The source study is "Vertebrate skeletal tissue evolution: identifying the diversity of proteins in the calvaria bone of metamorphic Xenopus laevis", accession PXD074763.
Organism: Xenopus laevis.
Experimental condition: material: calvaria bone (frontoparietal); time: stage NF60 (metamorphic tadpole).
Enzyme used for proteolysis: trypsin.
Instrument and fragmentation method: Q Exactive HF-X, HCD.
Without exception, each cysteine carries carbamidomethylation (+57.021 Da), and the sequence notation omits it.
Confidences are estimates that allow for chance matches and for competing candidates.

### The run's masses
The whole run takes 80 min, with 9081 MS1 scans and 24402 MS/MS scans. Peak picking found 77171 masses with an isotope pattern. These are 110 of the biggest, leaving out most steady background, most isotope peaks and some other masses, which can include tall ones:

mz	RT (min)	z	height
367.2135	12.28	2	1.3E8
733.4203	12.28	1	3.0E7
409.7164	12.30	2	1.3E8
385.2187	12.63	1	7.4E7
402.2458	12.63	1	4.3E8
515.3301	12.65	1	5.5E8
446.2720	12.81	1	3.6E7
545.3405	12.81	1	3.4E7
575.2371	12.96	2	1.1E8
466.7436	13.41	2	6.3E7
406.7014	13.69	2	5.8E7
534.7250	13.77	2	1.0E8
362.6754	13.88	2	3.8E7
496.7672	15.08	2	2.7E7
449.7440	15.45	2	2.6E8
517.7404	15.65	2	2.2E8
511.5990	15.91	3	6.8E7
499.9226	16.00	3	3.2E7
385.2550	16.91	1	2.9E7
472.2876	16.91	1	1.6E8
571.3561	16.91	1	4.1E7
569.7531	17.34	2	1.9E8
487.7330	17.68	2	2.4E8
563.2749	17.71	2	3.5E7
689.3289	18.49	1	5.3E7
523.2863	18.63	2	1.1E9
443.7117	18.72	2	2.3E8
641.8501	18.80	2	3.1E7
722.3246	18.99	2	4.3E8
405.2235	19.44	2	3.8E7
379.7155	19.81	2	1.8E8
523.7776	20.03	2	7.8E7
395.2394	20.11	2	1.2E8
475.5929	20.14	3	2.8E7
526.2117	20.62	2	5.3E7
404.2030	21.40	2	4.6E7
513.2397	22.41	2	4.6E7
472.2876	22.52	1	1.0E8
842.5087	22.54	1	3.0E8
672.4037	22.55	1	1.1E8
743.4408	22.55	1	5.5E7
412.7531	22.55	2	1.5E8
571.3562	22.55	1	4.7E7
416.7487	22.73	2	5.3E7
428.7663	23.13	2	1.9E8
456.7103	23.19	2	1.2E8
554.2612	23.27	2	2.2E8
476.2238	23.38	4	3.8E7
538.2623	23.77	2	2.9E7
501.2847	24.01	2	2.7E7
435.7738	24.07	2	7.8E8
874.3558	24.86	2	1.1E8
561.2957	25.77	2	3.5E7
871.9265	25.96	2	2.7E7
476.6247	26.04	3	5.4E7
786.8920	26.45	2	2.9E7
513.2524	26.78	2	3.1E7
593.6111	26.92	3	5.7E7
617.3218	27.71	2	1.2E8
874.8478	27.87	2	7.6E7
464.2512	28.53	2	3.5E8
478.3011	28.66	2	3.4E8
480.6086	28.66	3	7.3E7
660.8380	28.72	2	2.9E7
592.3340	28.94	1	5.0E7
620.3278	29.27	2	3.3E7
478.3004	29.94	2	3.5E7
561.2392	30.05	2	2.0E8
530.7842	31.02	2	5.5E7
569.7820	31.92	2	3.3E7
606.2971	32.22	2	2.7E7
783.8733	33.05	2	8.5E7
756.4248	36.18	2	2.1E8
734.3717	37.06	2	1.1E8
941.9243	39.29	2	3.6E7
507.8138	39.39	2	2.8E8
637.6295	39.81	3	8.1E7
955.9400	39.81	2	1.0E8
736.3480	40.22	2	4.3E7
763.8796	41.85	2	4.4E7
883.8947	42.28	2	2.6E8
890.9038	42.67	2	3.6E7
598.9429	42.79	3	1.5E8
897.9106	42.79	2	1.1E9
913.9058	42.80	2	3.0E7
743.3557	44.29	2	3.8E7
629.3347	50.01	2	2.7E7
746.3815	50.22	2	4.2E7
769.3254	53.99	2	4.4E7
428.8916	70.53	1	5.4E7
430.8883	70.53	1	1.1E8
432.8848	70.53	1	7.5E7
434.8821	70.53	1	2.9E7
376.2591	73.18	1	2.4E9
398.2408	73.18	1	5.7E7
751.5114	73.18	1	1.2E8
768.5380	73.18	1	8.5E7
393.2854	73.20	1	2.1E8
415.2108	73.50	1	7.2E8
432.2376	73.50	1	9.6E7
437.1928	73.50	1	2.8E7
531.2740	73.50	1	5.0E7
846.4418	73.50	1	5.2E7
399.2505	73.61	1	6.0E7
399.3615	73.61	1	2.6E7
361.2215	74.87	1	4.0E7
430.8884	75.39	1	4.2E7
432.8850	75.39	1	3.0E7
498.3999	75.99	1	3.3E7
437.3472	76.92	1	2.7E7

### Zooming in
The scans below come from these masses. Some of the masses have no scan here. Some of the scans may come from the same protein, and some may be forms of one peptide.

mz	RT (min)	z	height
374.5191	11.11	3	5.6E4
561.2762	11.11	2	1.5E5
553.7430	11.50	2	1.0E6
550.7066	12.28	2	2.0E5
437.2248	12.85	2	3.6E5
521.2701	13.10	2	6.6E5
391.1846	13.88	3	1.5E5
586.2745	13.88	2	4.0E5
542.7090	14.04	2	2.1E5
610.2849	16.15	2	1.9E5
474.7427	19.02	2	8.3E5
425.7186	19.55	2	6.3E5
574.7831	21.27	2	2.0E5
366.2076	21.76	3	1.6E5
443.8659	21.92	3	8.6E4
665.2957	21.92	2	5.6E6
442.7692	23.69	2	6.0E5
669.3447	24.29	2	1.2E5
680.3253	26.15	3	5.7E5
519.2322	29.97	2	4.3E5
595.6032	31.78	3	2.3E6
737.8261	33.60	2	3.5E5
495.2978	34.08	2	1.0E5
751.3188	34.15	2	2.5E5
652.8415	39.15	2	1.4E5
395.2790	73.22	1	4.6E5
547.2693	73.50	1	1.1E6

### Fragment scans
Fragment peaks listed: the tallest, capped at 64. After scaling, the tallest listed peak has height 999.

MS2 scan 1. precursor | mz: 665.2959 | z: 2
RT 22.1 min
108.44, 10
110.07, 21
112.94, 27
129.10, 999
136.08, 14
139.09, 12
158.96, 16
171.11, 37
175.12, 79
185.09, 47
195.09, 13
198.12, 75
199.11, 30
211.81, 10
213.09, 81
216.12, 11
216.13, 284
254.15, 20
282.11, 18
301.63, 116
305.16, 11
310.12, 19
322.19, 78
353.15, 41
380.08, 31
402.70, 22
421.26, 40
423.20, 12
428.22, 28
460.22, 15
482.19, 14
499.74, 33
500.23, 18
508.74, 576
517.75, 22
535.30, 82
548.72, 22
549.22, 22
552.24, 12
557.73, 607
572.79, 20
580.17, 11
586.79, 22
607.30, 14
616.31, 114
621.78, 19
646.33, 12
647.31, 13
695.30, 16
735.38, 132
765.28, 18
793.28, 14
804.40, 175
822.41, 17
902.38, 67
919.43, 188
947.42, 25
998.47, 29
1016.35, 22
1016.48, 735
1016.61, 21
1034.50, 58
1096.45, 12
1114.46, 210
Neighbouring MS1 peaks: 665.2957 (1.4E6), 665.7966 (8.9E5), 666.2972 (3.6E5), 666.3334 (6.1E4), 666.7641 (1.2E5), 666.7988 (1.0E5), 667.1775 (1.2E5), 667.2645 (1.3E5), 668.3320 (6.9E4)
Putative peptide: SKPDS(+79.97)AENVFR (99%)
From: Alpha-2-HS-glycoprotein L homeolog precursor (MGC116429, Q4KLF4)
Matched peaks:
- 175.12: y1
- 322.19: y2
- 421.26: y3
- 535.30: y4
- 735.38: y6
- 902.38: y7
- 1114.46: y9
- 557.73: y9^2
- 621.78: y10^2
- 216.13: b2
- 428.22: b4
- 305.16: y2-NH3
- 646.33: y5-H2O
- 647.31: y5-NH3
- 804.40: y7-H3PO4
- 402.70: y7-H3PO4^2
- 919.43: y8-H3PO4
- 460.22: y8-H3PO4^2
- 1016.48: y9-H3PO4
- 1096.45: y9-H2O
- 508.74: y9-H3PO4^2
- 548.72: y9-H2O^2
- 549.22: y9-NH3^2
- 572.79: y10-H3PO4^2
- 198.12: b2-H2O
- 199.11: b2-NH3
- 616.31: p-H3PO4^2
- 185.09: internal PD-CO
- 213.09: internal PD
- 380.08: internal PDS(+79.97)
- 580.17: internal PDS(+79.97)AE

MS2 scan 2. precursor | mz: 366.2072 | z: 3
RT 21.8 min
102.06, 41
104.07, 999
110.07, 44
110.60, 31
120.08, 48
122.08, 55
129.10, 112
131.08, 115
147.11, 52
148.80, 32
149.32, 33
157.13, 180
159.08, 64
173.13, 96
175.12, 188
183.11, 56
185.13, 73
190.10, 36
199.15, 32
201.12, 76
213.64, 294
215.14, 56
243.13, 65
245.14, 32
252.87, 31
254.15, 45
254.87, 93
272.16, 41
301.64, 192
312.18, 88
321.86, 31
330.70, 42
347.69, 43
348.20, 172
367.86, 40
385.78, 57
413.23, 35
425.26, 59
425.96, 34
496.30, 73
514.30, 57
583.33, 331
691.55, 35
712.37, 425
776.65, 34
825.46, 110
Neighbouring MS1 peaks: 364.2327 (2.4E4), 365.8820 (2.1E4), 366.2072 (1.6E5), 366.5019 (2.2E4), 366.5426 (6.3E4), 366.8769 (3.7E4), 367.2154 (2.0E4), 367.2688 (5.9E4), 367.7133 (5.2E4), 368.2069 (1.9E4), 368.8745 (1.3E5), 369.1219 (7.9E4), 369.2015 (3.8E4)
Putative peptide: LSAIESAIHR (99%)
From: C-type lectin domain family 11 member A (LOC108697260, A0A8J1LDB6)
Matched peaks:
- 175.12: y1
- 312.18: y2
- 425.26: y3
- 496.30: y4
- 583.33: y5
- 712.37: y6
- 825.46: y7
- 413.23: y7^2
- 201.12: b2
- 272.16: b3
- 347.69: y6-H2O^2
- 183.11: b2-H2O
- 254.15: b3-H2O
- 173.13: a2
- 102.06: imm E
- 110.07: imm H

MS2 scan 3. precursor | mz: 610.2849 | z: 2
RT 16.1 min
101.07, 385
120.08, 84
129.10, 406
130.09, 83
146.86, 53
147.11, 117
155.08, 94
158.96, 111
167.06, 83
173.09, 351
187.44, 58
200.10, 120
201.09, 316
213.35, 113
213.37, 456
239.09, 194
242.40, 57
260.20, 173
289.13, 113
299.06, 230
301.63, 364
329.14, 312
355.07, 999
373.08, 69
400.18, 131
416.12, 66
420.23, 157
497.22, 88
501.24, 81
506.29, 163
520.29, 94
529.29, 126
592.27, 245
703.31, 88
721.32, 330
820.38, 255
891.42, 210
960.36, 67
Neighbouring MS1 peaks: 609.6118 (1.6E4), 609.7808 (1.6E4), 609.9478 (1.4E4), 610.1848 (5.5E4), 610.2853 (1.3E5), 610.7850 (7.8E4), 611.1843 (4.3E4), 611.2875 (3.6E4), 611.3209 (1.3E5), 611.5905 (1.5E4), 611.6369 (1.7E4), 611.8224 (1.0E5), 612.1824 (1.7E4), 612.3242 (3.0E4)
Putative peptide: AEQAVEGDCKI (99%)
From: Alpha-2-HS-glycoprotein L homeolog precursor (MGC116429, Q4KLF4)
Matched peaks:
- 260.20: y2
- 420.23: y3
- 592.27: y5
- 721.32: y6
- 820.38: y7
- 891.42: y8
- 201.09: b2
- 329.14: b3
- 400.18: b4
- 703.31: y6-H2O
- 501.24: y9-H2O^2
- 173.09: a2
- 101.07: imm Q

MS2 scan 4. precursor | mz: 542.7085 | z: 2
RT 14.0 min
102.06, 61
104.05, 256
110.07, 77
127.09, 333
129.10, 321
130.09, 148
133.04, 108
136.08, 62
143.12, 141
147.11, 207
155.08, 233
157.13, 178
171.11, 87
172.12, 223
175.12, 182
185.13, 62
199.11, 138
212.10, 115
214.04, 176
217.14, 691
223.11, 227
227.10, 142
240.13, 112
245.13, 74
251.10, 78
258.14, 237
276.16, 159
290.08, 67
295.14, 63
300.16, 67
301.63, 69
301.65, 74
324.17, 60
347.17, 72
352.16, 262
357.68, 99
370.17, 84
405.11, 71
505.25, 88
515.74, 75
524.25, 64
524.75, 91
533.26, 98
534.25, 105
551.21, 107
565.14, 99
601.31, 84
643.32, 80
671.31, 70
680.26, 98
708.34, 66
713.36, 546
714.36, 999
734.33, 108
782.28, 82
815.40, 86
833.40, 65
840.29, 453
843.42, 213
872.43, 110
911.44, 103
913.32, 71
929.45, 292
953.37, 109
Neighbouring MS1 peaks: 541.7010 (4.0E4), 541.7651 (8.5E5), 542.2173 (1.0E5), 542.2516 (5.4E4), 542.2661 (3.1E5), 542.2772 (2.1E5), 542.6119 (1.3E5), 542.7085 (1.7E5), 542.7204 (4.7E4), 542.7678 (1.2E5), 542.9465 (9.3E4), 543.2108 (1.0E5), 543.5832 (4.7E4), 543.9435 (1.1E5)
Putative peptide: MICECDEK (99%)
From: Phospholipase A2 homolog otoconin-22 (P41485)
Matched peaks:
- 147.11: y1
- 276.16: y2
- 551.21: y4
- 680.26: y5
- 840.29: y6
- 953.37: y7
- 245.13: b2
- 129.10: y1-H2O
- 130.09: y1-NH3
- 258.14: y2-H2O
- 217.14: a2
- 405.11: internal ECD
- 565.14: internal CECD
- 102.06: imm E
- 104.05: imm M
- 133.04: imm C(cam)

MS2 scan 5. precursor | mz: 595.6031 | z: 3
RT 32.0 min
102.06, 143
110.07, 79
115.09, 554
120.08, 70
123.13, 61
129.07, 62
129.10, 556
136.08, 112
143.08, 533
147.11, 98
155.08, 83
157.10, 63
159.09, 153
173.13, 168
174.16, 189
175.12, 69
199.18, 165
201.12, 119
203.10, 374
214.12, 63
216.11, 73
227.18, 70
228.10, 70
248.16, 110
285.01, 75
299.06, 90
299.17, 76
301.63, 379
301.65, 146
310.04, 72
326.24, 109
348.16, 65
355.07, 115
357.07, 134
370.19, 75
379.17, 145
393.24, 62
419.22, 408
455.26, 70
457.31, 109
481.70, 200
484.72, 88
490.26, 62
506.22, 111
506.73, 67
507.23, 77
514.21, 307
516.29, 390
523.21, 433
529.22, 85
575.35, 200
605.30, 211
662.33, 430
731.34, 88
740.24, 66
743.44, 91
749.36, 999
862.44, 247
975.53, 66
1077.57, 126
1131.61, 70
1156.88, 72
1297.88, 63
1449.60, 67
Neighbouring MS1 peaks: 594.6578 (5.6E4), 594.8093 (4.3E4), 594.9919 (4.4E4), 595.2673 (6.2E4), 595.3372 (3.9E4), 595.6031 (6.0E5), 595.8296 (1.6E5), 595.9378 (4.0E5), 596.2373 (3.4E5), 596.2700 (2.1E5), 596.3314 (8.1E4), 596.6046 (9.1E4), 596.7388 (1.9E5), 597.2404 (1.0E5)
Putative peptide: not identified

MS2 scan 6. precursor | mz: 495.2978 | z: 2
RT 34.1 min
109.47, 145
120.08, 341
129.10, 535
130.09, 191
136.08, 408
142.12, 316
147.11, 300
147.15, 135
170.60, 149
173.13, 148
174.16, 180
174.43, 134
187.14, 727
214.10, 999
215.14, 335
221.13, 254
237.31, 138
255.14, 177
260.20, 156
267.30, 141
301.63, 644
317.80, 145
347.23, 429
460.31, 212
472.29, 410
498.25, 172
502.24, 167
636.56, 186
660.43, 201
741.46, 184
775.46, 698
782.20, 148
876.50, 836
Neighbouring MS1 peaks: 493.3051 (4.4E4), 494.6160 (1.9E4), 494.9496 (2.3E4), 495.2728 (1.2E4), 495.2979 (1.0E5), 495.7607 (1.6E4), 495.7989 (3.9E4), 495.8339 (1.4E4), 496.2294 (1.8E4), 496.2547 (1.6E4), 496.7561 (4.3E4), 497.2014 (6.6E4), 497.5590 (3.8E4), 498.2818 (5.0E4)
Putative peptide: ITDSLISLK (99%)
From: Superoxide dismutase [Cu-Zn] B (sod1-b, P15107)
Matched peaks:
- 147.11: y1
- 260.20: y2
- 347.23: y3
- 460.31: y4
- 660.43: y6
- 775.46: y7
- 876.50: y8
- 215.14: b2
- 129.10: y1-H2O
- 130.09: y1-NH3
- 187.14: a2

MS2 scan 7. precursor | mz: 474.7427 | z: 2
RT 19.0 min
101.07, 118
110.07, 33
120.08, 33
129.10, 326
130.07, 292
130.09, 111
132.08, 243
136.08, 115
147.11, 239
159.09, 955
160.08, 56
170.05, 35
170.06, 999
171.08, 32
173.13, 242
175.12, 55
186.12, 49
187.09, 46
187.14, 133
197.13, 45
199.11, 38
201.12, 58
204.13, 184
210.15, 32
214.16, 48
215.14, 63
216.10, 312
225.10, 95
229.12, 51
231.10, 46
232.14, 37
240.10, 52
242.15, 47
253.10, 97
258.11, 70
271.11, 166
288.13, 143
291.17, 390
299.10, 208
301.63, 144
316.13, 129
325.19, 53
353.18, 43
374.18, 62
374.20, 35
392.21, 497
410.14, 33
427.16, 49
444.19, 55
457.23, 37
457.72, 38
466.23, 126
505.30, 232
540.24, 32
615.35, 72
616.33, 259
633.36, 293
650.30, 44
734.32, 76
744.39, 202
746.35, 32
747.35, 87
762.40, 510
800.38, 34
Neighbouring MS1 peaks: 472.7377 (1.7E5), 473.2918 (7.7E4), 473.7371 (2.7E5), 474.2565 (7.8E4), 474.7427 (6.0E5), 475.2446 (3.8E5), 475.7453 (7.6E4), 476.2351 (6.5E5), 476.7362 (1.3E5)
Putative peptide: WEQITSGK (99%)
From: Transthyretin (ttr, B7ZS96)
Matched peaks:
- 147.11: y1
- 204.13: y2
- 291.17: y3
- 392.21: y4
- 505.30: y5
- 633.36: y6
- 762.40: y7
- 316.13: b2
- 444.19: b3
- 129.10: y1-H2O
- 130.09: y1-NH3
- 186.12: y2-H2O
- 374.20: y4-H2O
- 615.35: y6-H2O
- 616.33: y6-NH3
- 744.39: y7-H2O
- 427.16: b3-NH3
- 540.24: b4-NH3
- 288.13: a2
- 466.23: p-NH3^2
- 187.14: internal IT-CO
- 197.13: internal IT-H2O
- 214.16: internal QI-CO
- 215.14: internal IT
- 240.10: internal EQ-H2O
- 242.15: internal QI
- 258.11: internal EQ
- 101.07: imm Q
- 159.09: imm W

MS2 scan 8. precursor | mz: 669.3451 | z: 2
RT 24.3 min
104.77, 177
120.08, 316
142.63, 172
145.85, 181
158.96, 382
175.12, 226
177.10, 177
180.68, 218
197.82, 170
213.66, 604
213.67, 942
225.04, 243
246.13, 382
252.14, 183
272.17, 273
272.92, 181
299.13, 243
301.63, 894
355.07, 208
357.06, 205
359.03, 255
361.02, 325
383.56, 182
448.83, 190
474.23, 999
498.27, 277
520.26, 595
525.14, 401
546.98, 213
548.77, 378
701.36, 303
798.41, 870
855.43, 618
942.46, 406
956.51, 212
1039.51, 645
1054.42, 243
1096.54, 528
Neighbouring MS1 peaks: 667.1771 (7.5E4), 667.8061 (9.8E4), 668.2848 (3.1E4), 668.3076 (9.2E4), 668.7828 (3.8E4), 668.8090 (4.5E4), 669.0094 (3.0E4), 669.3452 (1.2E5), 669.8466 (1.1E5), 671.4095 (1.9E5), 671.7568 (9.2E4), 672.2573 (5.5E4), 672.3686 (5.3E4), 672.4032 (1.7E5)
Putative peptide: none found

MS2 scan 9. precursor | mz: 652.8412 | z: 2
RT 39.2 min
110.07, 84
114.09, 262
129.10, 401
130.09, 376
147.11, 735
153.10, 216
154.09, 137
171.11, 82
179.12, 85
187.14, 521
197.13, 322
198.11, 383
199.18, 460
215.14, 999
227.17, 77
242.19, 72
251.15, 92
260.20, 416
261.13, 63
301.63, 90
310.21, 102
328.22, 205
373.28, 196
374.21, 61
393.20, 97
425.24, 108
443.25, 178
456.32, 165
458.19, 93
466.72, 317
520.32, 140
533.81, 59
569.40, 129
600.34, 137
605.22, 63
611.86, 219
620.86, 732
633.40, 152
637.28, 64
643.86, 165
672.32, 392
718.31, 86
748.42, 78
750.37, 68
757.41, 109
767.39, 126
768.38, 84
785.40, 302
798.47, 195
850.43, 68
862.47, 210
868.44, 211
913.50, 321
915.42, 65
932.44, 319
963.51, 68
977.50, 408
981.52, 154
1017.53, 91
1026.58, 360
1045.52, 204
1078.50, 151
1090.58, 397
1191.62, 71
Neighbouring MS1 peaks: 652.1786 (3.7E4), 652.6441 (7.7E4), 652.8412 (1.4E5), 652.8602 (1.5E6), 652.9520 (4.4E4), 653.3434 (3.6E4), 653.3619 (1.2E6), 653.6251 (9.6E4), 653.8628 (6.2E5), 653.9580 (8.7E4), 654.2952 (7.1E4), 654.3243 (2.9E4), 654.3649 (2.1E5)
Putative peptide: LISEDFPGIGEK (70%) / another sequence or form (30%)
From: Collagenase 3 (mmp13, Q10835), if the peptide is right
Matched peaks:
- 147.11: y1
- 600.34: y6
- 374.21: y7^2
- 1078.50: y10
- 227.17: b2
- 443.25: b4
- 129.10: y1-H2O
- 130.09: y1-NH3
- 425.24: b4-H2O
- 199.18: a2

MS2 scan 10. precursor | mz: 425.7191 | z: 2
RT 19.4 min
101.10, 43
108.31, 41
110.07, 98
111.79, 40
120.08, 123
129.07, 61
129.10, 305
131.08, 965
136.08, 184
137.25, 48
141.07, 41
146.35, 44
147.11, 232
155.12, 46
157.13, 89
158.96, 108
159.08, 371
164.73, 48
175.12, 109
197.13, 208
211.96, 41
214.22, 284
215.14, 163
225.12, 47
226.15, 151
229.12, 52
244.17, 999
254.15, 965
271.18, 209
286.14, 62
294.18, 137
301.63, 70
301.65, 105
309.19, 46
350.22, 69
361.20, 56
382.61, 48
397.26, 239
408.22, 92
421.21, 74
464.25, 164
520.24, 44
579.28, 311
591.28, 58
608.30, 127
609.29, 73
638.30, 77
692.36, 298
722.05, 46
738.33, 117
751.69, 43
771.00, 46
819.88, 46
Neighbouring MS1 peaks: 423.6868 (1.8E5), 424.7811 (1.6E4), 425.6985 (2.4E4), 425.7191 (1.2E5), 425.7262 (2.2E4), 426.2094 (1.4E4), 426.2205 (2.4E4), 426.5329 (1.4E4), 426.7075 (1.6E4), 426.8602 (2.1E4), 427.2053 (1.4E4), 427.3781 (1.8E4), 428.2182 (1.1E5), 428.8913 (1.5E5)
Putative peptide: SALDGYPK (98%)
From: a variant or close relative of Vitronectin (vtn.L, C5H606)
Matched peaks:
- 147.11: y1
- 244.17: y2
- 464.25: y4
- 579.28: y5
- 692.36: y6
- 159.08: b2
- 129.10: y1-H2O
- 226.15: y2-H2O
- 141.07: b2-H2O
- 254.15: b3-H2O
- 131.08: a2
- 229.12: internal LD
- 286.14: internal LDG
- 136.08: imm Y

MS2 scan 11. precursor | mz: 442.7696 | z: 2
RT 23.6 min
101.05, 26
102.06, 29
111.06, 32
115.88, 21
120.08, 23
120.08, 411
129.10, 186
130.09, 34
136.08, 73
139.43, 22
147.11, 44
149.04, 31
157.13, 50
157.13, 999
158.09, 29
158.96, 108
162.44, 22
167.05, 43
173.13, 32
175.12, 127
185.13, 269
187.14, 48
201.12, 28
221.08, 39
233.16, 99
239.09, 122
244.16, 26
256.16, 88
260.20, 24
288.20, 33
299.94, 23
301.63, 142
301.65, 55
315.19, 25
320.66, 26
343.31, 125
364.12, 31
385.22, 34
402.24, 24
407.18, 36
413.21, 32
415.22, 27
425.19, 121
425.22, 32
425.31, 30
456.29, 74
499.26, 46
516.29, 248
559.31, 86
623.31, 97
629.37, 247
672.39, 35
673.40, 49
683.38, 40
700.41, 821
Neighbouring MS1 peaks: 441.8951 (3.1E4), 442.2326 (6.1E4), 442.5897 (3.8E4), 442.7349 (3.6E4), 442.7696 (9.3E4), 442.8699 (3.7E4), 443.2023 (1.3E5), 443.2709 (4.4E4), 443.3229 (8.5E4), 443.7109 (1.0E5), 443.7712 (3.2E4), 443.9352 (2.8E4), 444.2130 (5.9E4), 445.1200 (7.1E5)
Putative peptide: AIAINNLR (95%)
From: a variant or close relative of Insulin-like growth factor-binding protein 5 (igfbp5, Q90WV8)
Matched peaks:
- 175.12: y1
- 288.20: y2
- 402.24: y3
- 516.29: y4
- 629.37: y5
- 315.19: y5^2
- 700.41: y6
- 185.13: b2
- 256.16: b3
- 158.09: y1-NH3
- 385.22: y3-NH3
- 499.26: y4-NH3
- 683.38: y6-NH3
- 157.13: a2
- 413.21: internal AINN

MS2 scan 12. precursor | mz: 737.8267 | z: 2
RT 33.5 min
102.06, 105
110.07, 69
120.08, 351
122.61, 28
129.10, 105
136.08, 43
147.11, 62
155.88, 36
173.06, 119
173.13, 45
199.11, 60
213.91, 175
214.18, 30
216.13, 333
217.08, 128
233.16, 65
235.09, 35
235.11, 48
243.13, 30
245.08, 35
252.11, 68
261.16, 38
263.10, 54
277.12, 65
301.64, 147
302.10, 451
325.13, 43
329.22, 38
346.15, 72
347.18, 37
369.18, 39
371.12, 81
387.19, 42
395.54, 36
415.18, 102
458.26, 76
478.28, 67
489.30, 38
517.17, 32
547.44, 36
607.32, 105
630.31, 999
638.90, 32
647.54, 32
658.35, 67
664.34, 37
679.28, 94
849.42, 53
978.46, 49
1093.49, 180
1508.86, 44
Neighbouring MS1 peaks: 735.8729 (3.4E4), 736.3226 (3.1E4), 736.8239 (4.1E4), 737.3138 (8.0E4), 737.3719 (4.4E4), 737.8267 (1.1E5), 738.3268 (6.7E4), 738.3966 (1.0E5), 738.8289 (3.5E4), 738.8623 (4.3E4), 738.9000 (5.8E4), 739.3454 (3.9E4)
Putative peptide: no confident match

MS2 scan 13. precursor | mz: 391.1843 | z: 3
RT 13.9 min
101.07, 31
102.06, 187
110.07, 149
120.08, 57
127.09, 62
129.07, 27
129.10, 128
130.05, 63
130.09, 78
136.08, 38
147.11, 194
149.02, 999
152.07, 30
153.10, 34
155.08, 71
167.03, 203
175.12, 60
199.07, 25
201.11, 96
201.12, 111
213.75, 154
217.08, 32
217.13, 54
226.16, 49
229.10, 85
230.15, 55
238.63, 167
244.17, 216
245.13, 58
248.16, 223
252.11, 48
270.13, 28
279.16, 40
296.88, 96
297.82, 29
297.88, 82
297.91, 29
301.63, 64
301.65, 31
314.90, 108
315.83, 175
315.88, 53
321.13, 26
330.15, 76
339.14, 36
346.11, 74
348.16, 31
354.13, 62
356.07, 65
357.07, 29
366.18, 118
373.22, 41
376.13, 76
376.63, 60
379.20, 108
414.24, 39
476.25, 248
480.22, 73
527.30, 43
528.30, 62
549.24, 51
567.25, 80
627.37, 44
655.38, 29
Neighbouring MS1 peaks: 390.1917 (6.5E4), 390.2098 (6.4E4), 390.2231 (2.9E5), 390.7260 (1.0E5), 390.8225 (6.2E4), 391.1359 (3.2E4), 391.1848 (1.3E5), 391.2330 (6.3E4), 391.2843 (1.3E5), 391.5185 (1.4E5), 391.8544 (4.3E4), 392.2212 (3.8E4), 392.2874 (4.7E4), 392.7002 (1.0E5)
Putative peptide: DLHNSEPMTK (99%)
From: Apolipoprotein C-I (apoc1.L, A0A1L8FN76)
Matched peaks:
- 147.11: y1
- 248.16: y2
- 379.20: y3
- 476.25: y4
- 238.63: y4^2
- 366.18: b3
- 480.22: b4
- 567.25: b5
- 129.10: y1-H2O
- 130.09: y1-NH3
- 230.15: y2-H2O
- 348.16: b3-H2O
- 549.24: b5-H2O
- 201.12: a2
- 321.13: internal HNS-H2O
- 330.15: internal PMT
- 339.14: internal HNS
- 102.06: imm E
- 110.07: imm H

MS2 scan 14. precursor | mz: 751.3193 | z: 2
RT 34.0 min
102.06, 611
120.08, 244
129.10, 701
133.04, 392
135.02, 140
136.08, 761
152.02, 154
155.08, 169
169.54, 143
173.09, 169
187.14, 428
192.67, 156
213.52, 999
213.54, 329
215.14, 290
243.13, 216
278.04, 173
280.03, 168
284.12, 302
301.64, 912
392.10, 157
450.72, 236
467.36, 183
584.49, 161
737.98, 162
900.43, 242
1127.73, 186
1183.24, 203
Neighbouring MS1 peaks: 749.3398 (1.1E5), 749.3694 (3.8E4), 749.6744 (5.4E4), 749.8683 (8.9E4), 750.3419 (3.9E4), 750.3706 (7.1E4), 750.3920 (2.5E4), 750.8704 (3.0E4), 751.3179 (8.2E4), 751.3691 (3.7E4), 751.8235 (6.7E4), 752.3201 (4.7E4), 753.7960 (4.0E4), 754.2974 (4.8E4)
Putative peptide: no confident match

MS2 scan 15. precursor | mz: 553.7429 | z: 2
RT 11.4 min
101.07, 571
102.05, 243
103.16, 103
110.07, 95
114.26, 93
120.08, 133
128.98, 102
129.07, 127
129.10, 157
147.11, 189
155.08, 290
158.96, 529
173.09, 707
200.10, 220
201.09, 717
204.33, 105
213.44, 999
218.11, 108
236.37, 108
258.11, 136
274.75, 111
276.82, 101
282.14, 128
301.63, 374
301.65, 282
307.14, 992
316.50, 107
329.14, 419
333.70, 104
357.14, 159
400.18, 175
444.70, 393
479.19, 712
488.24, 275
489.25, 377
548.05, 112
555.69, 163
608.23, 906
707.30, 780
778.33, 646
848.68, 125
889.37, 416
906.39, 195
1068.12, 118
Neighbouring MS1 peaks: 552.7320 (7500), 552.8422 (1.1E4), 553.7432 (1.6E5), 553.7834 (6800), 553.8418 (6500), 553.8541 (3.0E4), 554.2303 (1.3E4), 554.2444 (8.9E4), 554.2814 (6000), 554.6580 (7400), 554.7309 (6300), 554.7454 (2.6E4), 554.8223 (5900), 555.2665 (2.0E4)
Compared with scan 3, the neutral mass is about 113.08 Da lighter. Shared peaks include that scan's b2, b3 and b4. Moved by the same mass: that scan's y2 to 147.11 (y1 here), y3 to 307.14 (y2 here), y5 to 479.19 (y4 here), y6 to 608.23 (y5 here), y7 to 707.30 (y6 here).
Putative peptide: AEQAVEGDCK (99%)
From: Alpha-2-HS-glycoprotein L homeolog precursor (MGC116429, Q4KLF4)
Matched peaks:
- 147.11: y1
- 307.14: y2
- 479.19: y4
- 608.23: y5
- 707.30: y6
- 778.33: y7
- 906.39: y8
- 201.09: b2
- 329.14: b3
- 400.18: b4
- 129.10: y1-H2O
- 889.37: y8-NH3
- 444.70: y8-H2O^2
- 173.09: a2
- 200.10: internal QA
- 258.11: internal EQ
- 101.07: imm Q
- 102.05: imm E

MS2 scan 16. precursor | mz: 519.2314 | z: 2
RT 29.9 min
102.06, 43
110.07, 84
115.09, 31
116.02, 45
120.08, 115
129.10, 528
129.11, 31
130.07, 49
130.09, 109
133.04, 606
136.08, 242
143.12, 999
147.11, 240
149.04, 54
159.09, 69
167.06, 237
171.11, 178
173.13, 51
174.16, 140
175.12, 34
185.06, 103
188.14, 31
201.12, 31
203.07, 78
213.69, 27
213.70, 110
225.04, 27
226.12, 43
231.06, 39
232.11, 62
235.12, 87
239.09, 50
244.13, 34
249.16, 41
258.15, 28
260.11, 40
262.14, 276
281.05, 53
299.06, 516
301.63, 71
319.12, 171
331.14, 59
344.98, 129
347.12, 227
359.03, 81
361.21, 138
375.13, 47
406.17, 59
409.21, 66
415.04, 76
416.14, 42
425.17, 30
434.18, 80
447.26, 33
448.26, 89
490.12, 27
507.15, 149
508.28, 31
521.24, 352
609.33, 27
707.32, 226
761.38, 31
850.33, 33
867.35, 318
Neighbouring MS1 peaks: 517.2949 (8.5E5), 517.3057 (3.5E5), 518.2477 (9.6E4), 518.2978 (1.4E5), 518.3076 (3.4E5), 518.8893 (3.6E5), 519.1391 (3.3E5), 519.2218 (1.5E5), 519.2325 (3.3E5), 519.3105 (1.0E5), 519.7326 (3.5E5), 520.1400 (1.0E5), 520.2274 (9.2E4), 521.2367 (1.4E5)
Putative peptide: GLCWCVDK (99%)
From: Insulin-like growth factor-binding protein 5 (igfbp5, Q90WV8)
Matched peaks:
- 147.11: y1
- 262.14: y2
- 361.21: y3
- 521.24: y4
- 707.32: y5
- 867.35: y6
- 434.18: y6^2
- 171.11: b2
- 331.14: b3
- 129.10: y1-H2O
- 130.09: y1-NH3
- 244.13: y2-H2O
- 850.33: y6-NH3
- 425.17: y6-H2O^2
- 143.12: a2
- 375.13: internal CVD
- 507.15: internal CWC
- 133.04: imm C(cam)
- 159.09: imm W

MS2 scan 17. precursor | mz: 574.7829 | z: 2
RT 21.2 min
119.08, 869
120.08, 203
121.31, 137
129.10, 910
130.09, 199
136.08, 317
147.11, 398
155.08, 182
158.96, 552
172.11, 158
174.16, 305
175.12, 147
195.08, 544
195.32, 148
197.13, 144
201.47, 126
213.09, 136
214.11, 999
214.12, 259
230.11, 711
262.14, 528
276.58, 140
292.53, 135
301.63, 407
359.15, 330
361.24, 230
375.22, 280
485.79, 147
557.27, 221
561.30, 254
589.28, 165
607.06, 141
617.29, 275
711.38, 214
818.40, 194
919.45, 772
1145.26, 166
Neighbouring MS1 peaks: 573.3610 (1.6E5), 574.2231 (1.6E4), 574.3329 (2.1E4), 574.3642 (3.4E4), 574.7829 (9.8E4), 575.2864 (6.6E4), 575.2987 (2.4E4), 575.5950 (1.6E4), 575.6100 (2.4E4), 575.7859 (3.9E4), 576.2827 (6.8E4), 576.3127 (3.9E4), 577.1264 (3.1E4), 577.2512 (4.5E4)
Putative peptide: TQTQEWIDK (99%)
From: Lens specific (O73676)
Matched peaks:
- 147.11: y1
- 262.14: y2
- 375.22: y3
- 561.30: y4
- 818.40: y6
- 919.45: y7
- 230.11: b2
- 129.10: y1-H2O
- 130.09: y1-NH3
- 213.09: b2-NH3
- 359.15: internal TQE

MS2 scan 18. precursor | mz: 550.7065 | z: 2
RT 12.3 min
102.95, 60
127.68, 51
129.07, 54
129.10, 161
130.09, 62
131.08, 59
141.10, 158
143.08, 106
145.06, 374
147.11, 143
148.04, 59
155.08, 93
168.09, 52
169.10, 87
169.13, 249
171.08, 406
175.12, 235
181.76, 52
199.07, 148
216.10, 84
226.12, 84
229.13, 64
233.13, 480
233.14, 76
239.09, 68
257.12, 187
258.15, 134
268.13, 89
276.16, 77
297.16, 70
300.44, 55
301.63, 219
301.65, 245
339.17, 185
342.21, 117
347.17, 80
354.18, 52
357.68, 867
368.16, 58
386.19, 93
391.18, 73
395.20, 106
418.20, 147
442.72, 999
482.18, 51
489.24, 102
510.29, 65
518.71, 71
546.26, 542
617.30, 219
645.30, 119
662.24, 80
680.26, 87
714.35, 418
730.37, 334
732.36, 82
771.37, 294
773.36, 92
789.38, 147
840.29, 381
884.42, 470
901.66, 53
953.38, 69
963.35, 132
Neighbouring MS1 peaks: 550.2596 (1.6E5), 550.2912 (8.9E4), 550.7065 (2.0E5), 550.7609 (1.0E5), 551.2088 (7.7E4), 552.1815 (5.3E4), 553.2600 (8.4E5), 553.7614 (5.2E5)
Relative to scan 4, the neutral mass is about 16.00 Da heavier. Shared peaks include that scan's y1, y2, y5, y6 and y7.
Putative peptide: M(+15.99)ICECDEK (90%)
From: Phospholipase A2 homolog otoconin-22 (P41485)
Matched peaks:
- 147.11: y1
- 276.16: y2
- 391.18: y3
- 680.26: y5
- 840.29: y6
- 953.38: y7
- 129.10: y1-H2O
- 130.09: y1-NH3
- 258.15: y2-H2O
- 662.24: y5-H2O
- 233.13: a2
- 518.71: p-CH4SO^2

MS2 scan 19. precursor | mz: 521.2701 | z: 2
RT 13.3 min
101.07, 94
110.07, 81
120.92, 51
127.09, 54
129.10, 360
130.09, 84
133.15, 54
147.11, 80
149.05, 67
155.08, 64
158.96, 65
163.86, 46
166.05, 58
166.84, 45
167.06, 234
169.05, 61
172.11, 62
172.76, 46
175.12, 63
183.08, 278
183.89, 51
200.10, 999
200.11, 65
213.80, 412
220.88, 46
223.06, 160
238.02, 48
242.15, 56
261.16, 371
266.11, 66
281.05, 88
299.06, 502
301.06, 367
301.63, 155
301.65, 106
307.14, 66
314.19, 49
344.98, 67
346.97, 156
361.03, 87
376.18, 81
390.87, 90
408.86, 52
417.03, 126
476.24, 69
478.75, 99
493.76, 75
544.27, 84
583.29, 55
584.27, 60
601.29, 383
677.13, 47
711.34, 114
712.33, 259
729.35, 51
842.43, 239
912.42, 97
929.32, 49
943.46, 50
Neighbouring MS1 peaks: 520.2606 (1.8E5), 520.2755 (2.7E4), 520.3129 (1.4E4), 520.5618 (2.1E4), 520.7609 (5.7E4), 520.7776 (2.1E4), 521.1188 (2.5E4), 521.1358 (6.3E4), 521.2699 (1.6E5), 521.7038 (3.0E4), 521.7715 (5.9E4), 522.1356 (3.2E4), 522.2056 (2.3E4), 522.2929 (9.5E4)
Putative peptide: AQIQGPAN(+0.98)NK (95%)
From: Alpha-2-HS-glycoprotein L homeolog precursor (MGC116429, Q4KLF4)
Matched peaks:
- 147.11: y1
- 261.16: y2
- 376.18: y3
- 544.27: y5
- 601.29: y6
- 729.35: y7
- 842.43: y8
- 200.10: b2
- 129.10: y1-H2O
- 130.09: y1-NH3
- 584.27: y6-NH3
- 712.33: y7-NH3
- 183.08: b2-NH3
- 172.11: a2
- 101.07: imm Q

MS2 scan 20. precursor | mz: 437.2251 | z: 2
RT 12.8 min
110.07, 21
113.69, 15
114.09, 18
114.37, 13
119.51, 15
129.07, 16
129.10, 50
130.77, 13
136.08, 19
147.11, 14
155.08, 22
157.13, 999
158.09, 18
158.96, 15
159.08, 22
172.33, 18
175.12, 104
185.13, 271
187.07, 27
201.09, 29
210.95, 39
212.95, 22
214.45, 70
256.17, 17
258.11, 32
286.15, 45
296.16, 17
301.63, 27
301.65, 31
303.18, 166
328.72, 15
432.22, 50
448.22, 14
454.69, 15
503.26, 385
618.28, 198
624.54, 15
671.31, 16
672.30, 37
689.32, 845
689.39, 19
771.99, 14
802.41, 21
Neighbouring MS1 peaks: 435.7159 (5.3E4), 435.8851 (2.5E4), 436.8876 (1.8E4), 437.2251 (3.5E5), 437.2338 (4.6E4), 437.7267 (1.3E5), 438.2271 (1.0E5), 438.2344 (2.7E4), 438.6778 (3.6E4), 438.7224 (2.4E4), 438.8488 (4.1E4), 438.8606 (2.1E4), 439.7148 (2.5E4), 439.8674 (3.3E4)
Putative peptide: AIADAEQR (99%)
From: Keratin, type II cytoskeletal 2 epidermal (KRT2, P35908, Homo sapiens) (or a close relative), a common contaminant
Matched peaks:
- 175.12: y1
- 303.18: y2
- 432.22: y3
- 503.26: y4
- 618.28: y5
- 689.32: y6
- 802.41: y7
- 185.13: b2
- 256.17: b3
- 158.09: y1-NH3
- 286.15: y2-NH3
- 671.31: y6-H2O
- 672.30: y6-NH3
- 157.13: a2
- 159.08: internal AD-CO
- 187.07: internal AD
- 201.09: internal AE
- 258.11: internal EQ

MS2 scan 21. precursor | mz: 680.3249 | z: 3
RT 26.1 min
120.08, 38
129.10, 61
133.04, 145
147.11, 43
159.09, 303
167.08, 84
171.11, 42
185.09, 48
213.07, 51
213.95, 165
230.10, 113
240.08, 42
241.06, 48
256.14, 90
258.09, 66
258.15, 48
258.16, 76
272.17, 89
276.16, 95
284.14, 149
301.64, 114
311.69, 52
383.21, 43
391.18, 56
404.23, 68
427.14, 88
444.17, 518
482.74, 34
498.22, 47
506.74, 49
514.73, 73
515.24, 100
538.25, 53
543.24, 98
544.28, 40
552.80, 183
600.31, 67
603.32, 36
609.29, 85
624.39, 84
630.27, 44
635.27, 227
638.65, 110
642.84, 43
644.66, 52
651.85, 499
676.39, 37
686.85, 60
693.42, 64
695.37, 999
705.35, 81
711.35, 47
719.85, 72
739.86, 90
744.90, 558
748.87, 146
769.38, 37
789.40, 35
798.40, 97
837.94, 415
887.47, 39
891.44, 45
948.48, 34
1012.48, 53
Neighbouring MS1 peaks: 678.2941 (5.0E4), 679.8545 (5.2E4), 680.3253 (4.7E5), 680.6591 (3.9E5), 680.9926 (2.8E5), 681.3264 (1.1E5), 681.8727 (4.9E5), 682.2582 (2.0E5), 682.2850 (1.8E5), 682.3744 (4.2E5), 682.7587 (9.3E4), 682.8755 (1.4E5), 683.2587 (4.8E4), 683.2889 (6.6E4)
Putative peptide: CPWVSPTP(+15.99)AENCPVRPR (20%) / CPWVSP(+15.99)TPAENCPVRPR (20%) / another sequence or form (60%)
Localization is not certain.
From: Alpha-2-HS-glycoprotein L homeolog precursor (MGC116429, Q4KLF4), if the peptide is right
Matched peaks (best match):
- 272.17: y2
- 624.39: y5
- 705.35: y12^2
- 748.87: y13^2
- 798.40: y14^2
- 891.44: y15^2
- 258.09: b2
- 444.17: b3
- 543.24: b4
- 630.27: b5
- 739.86: y13-H2O^2
- 789.40: y14-H2O^2
- 240.08: b2-H2O
- 133.04: a1
- 230.10: a2
- 515.24: a4
- 383.21: internal PWV
- 159.09: imm W

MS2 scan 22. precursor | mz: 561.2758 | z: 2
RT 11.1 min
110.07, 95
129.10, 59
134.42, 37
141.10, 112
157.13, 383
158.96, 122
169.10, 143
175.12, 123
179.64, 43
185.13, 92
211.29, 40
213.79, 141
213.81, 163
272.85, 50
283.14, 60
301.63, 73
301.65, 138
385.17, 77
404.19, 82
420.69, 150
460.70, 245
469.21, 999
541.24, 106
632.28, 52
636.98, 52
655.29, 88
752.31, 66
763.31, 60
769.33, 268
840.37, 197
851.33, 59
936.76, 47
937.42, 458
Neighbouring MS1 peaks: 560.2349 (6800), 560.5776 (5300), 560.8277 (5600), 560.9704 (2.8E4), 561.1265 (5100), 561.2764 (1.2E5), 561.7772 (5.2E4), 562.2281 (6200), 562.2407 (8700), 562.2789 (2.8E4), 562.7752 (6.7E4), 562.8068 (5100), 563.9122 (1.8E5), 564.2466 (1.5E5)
Putative peptide: ALPANNHNDR (99%)
From: Vitronectin (vtn.L, C5H606)
Matched peaks:
- 175.12: y1
- 404.19: y3
- 541.24: y4
- 655.29: y5
- 769.33: y6
- 385.17: y6^2
- 840.37: y7
- 420.69: y7^2
- 937.42: y8
- 469.21: y8^2
- 185.13: b2
- 752.31: y6-NH3
- 460.70: y8-NH3^2
- 157.13: a2
- 141.10: internal PA-CO
- 169.10: internal PA
- 283.14: internal PAN
- 110.07: imm H

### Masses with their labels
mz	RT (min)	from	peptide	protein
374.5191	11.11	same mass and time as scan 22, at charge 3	ALPANNHNDR	vtn.L
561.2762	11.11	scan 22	ALPANNHNDR	vtn.L
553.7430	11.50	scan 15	AEQAVEGDCK	Alpha-2-HS-glycoprotein L homeolog precursor (Q4KLF4)
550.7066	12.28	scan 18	M(+15.99)ICECDEK	Phospholipase A2 homolog otoconin-22 (P41485)
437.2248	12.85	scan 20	AIADAEQR	KRT2 of Homo sapiens (or a close relative), a contaminant
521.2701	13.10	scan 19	AQIQGPAN(+0.98)NK	Alpha-2-HS-glycoprotein L homeolog precursor (Q4KLF4)
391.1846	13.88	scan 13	DLHNSEPMTK	apoc1.L
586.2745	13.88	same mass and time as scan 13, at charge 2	DLHNSEPMTK	apoc1.L
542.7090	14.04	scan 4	MICECDEK	Phospholipase A2 homolog otoconin-22 (P41485)
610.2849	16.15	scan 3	AEQAVEGDCKI	Alpha-2-HS-glycoprotein L homeolog precursor (Q4KLF4)
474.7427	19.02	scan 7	WEQITSGK	ttr
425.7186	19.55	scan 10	SALDGYPK	a variant or close relative of vtn.L
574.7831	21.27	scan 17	TQTQEWIDK	Lens specific (O73676)
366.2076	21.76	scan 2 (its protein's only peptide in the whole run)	LSAIESAIHR	C-type lectin domain family 11 member A (A0A8J1LDB6) (rests on one peptide)
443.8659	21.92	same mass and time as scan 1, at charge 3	SKPDS(+79.97)AENVFR	Alpha-2-HS-glycoprotein L homeolog precursor (Q4KLF4)
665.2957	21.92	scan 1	SKPDS(+79.97)AENVFR	Alpha-2-HS-glycoprotein L homeolog precursor (Q4KLF4)
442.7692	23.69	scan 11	AIAINNLR	a variant or close relative of igfbp5
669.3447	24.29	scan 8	unknown	-
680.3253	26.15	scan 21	CPWVSPTP(+15.99)AENCPVRPR (only a guess)	Alpha-2-HS-glycoprotein L homeolog precursor (Q4KLF4), if the peptide is right
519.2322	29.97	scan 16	GLCWCVDK	igfbp5
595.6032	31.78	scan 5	unknown	-
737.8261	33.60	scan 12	unknown	-
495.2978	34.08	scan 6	ITDSLISLK	sod1-b
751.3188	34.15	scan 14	unknown	-
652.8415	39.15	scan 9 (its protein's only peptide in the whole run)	LISEDFPGIGEK (uncertain)	mmp13, if the peptide is right (rests on one peptide)
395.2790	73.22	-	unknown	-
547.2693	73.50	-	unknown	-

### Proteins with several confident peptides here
- Scans 1, 3, 15 and 19: 4 peptides of Alpha-2-HS-glycoprotein L homeolog precursor (MGC116429, Q4KLF4). These scans cover residues 102-112, 130-140 and 184-193 of its 336 residues. Scan 21 may belong here too.
- Scans 10 and 22: 2 peptides of Vitronectin (vtn.L, C5H606) or of its close relatives.
- Scans 11 and 16: 2 peptides of Insulin-like growth factor-binding protein 5 (igfbp5, Q90WV8) or of its close relatives.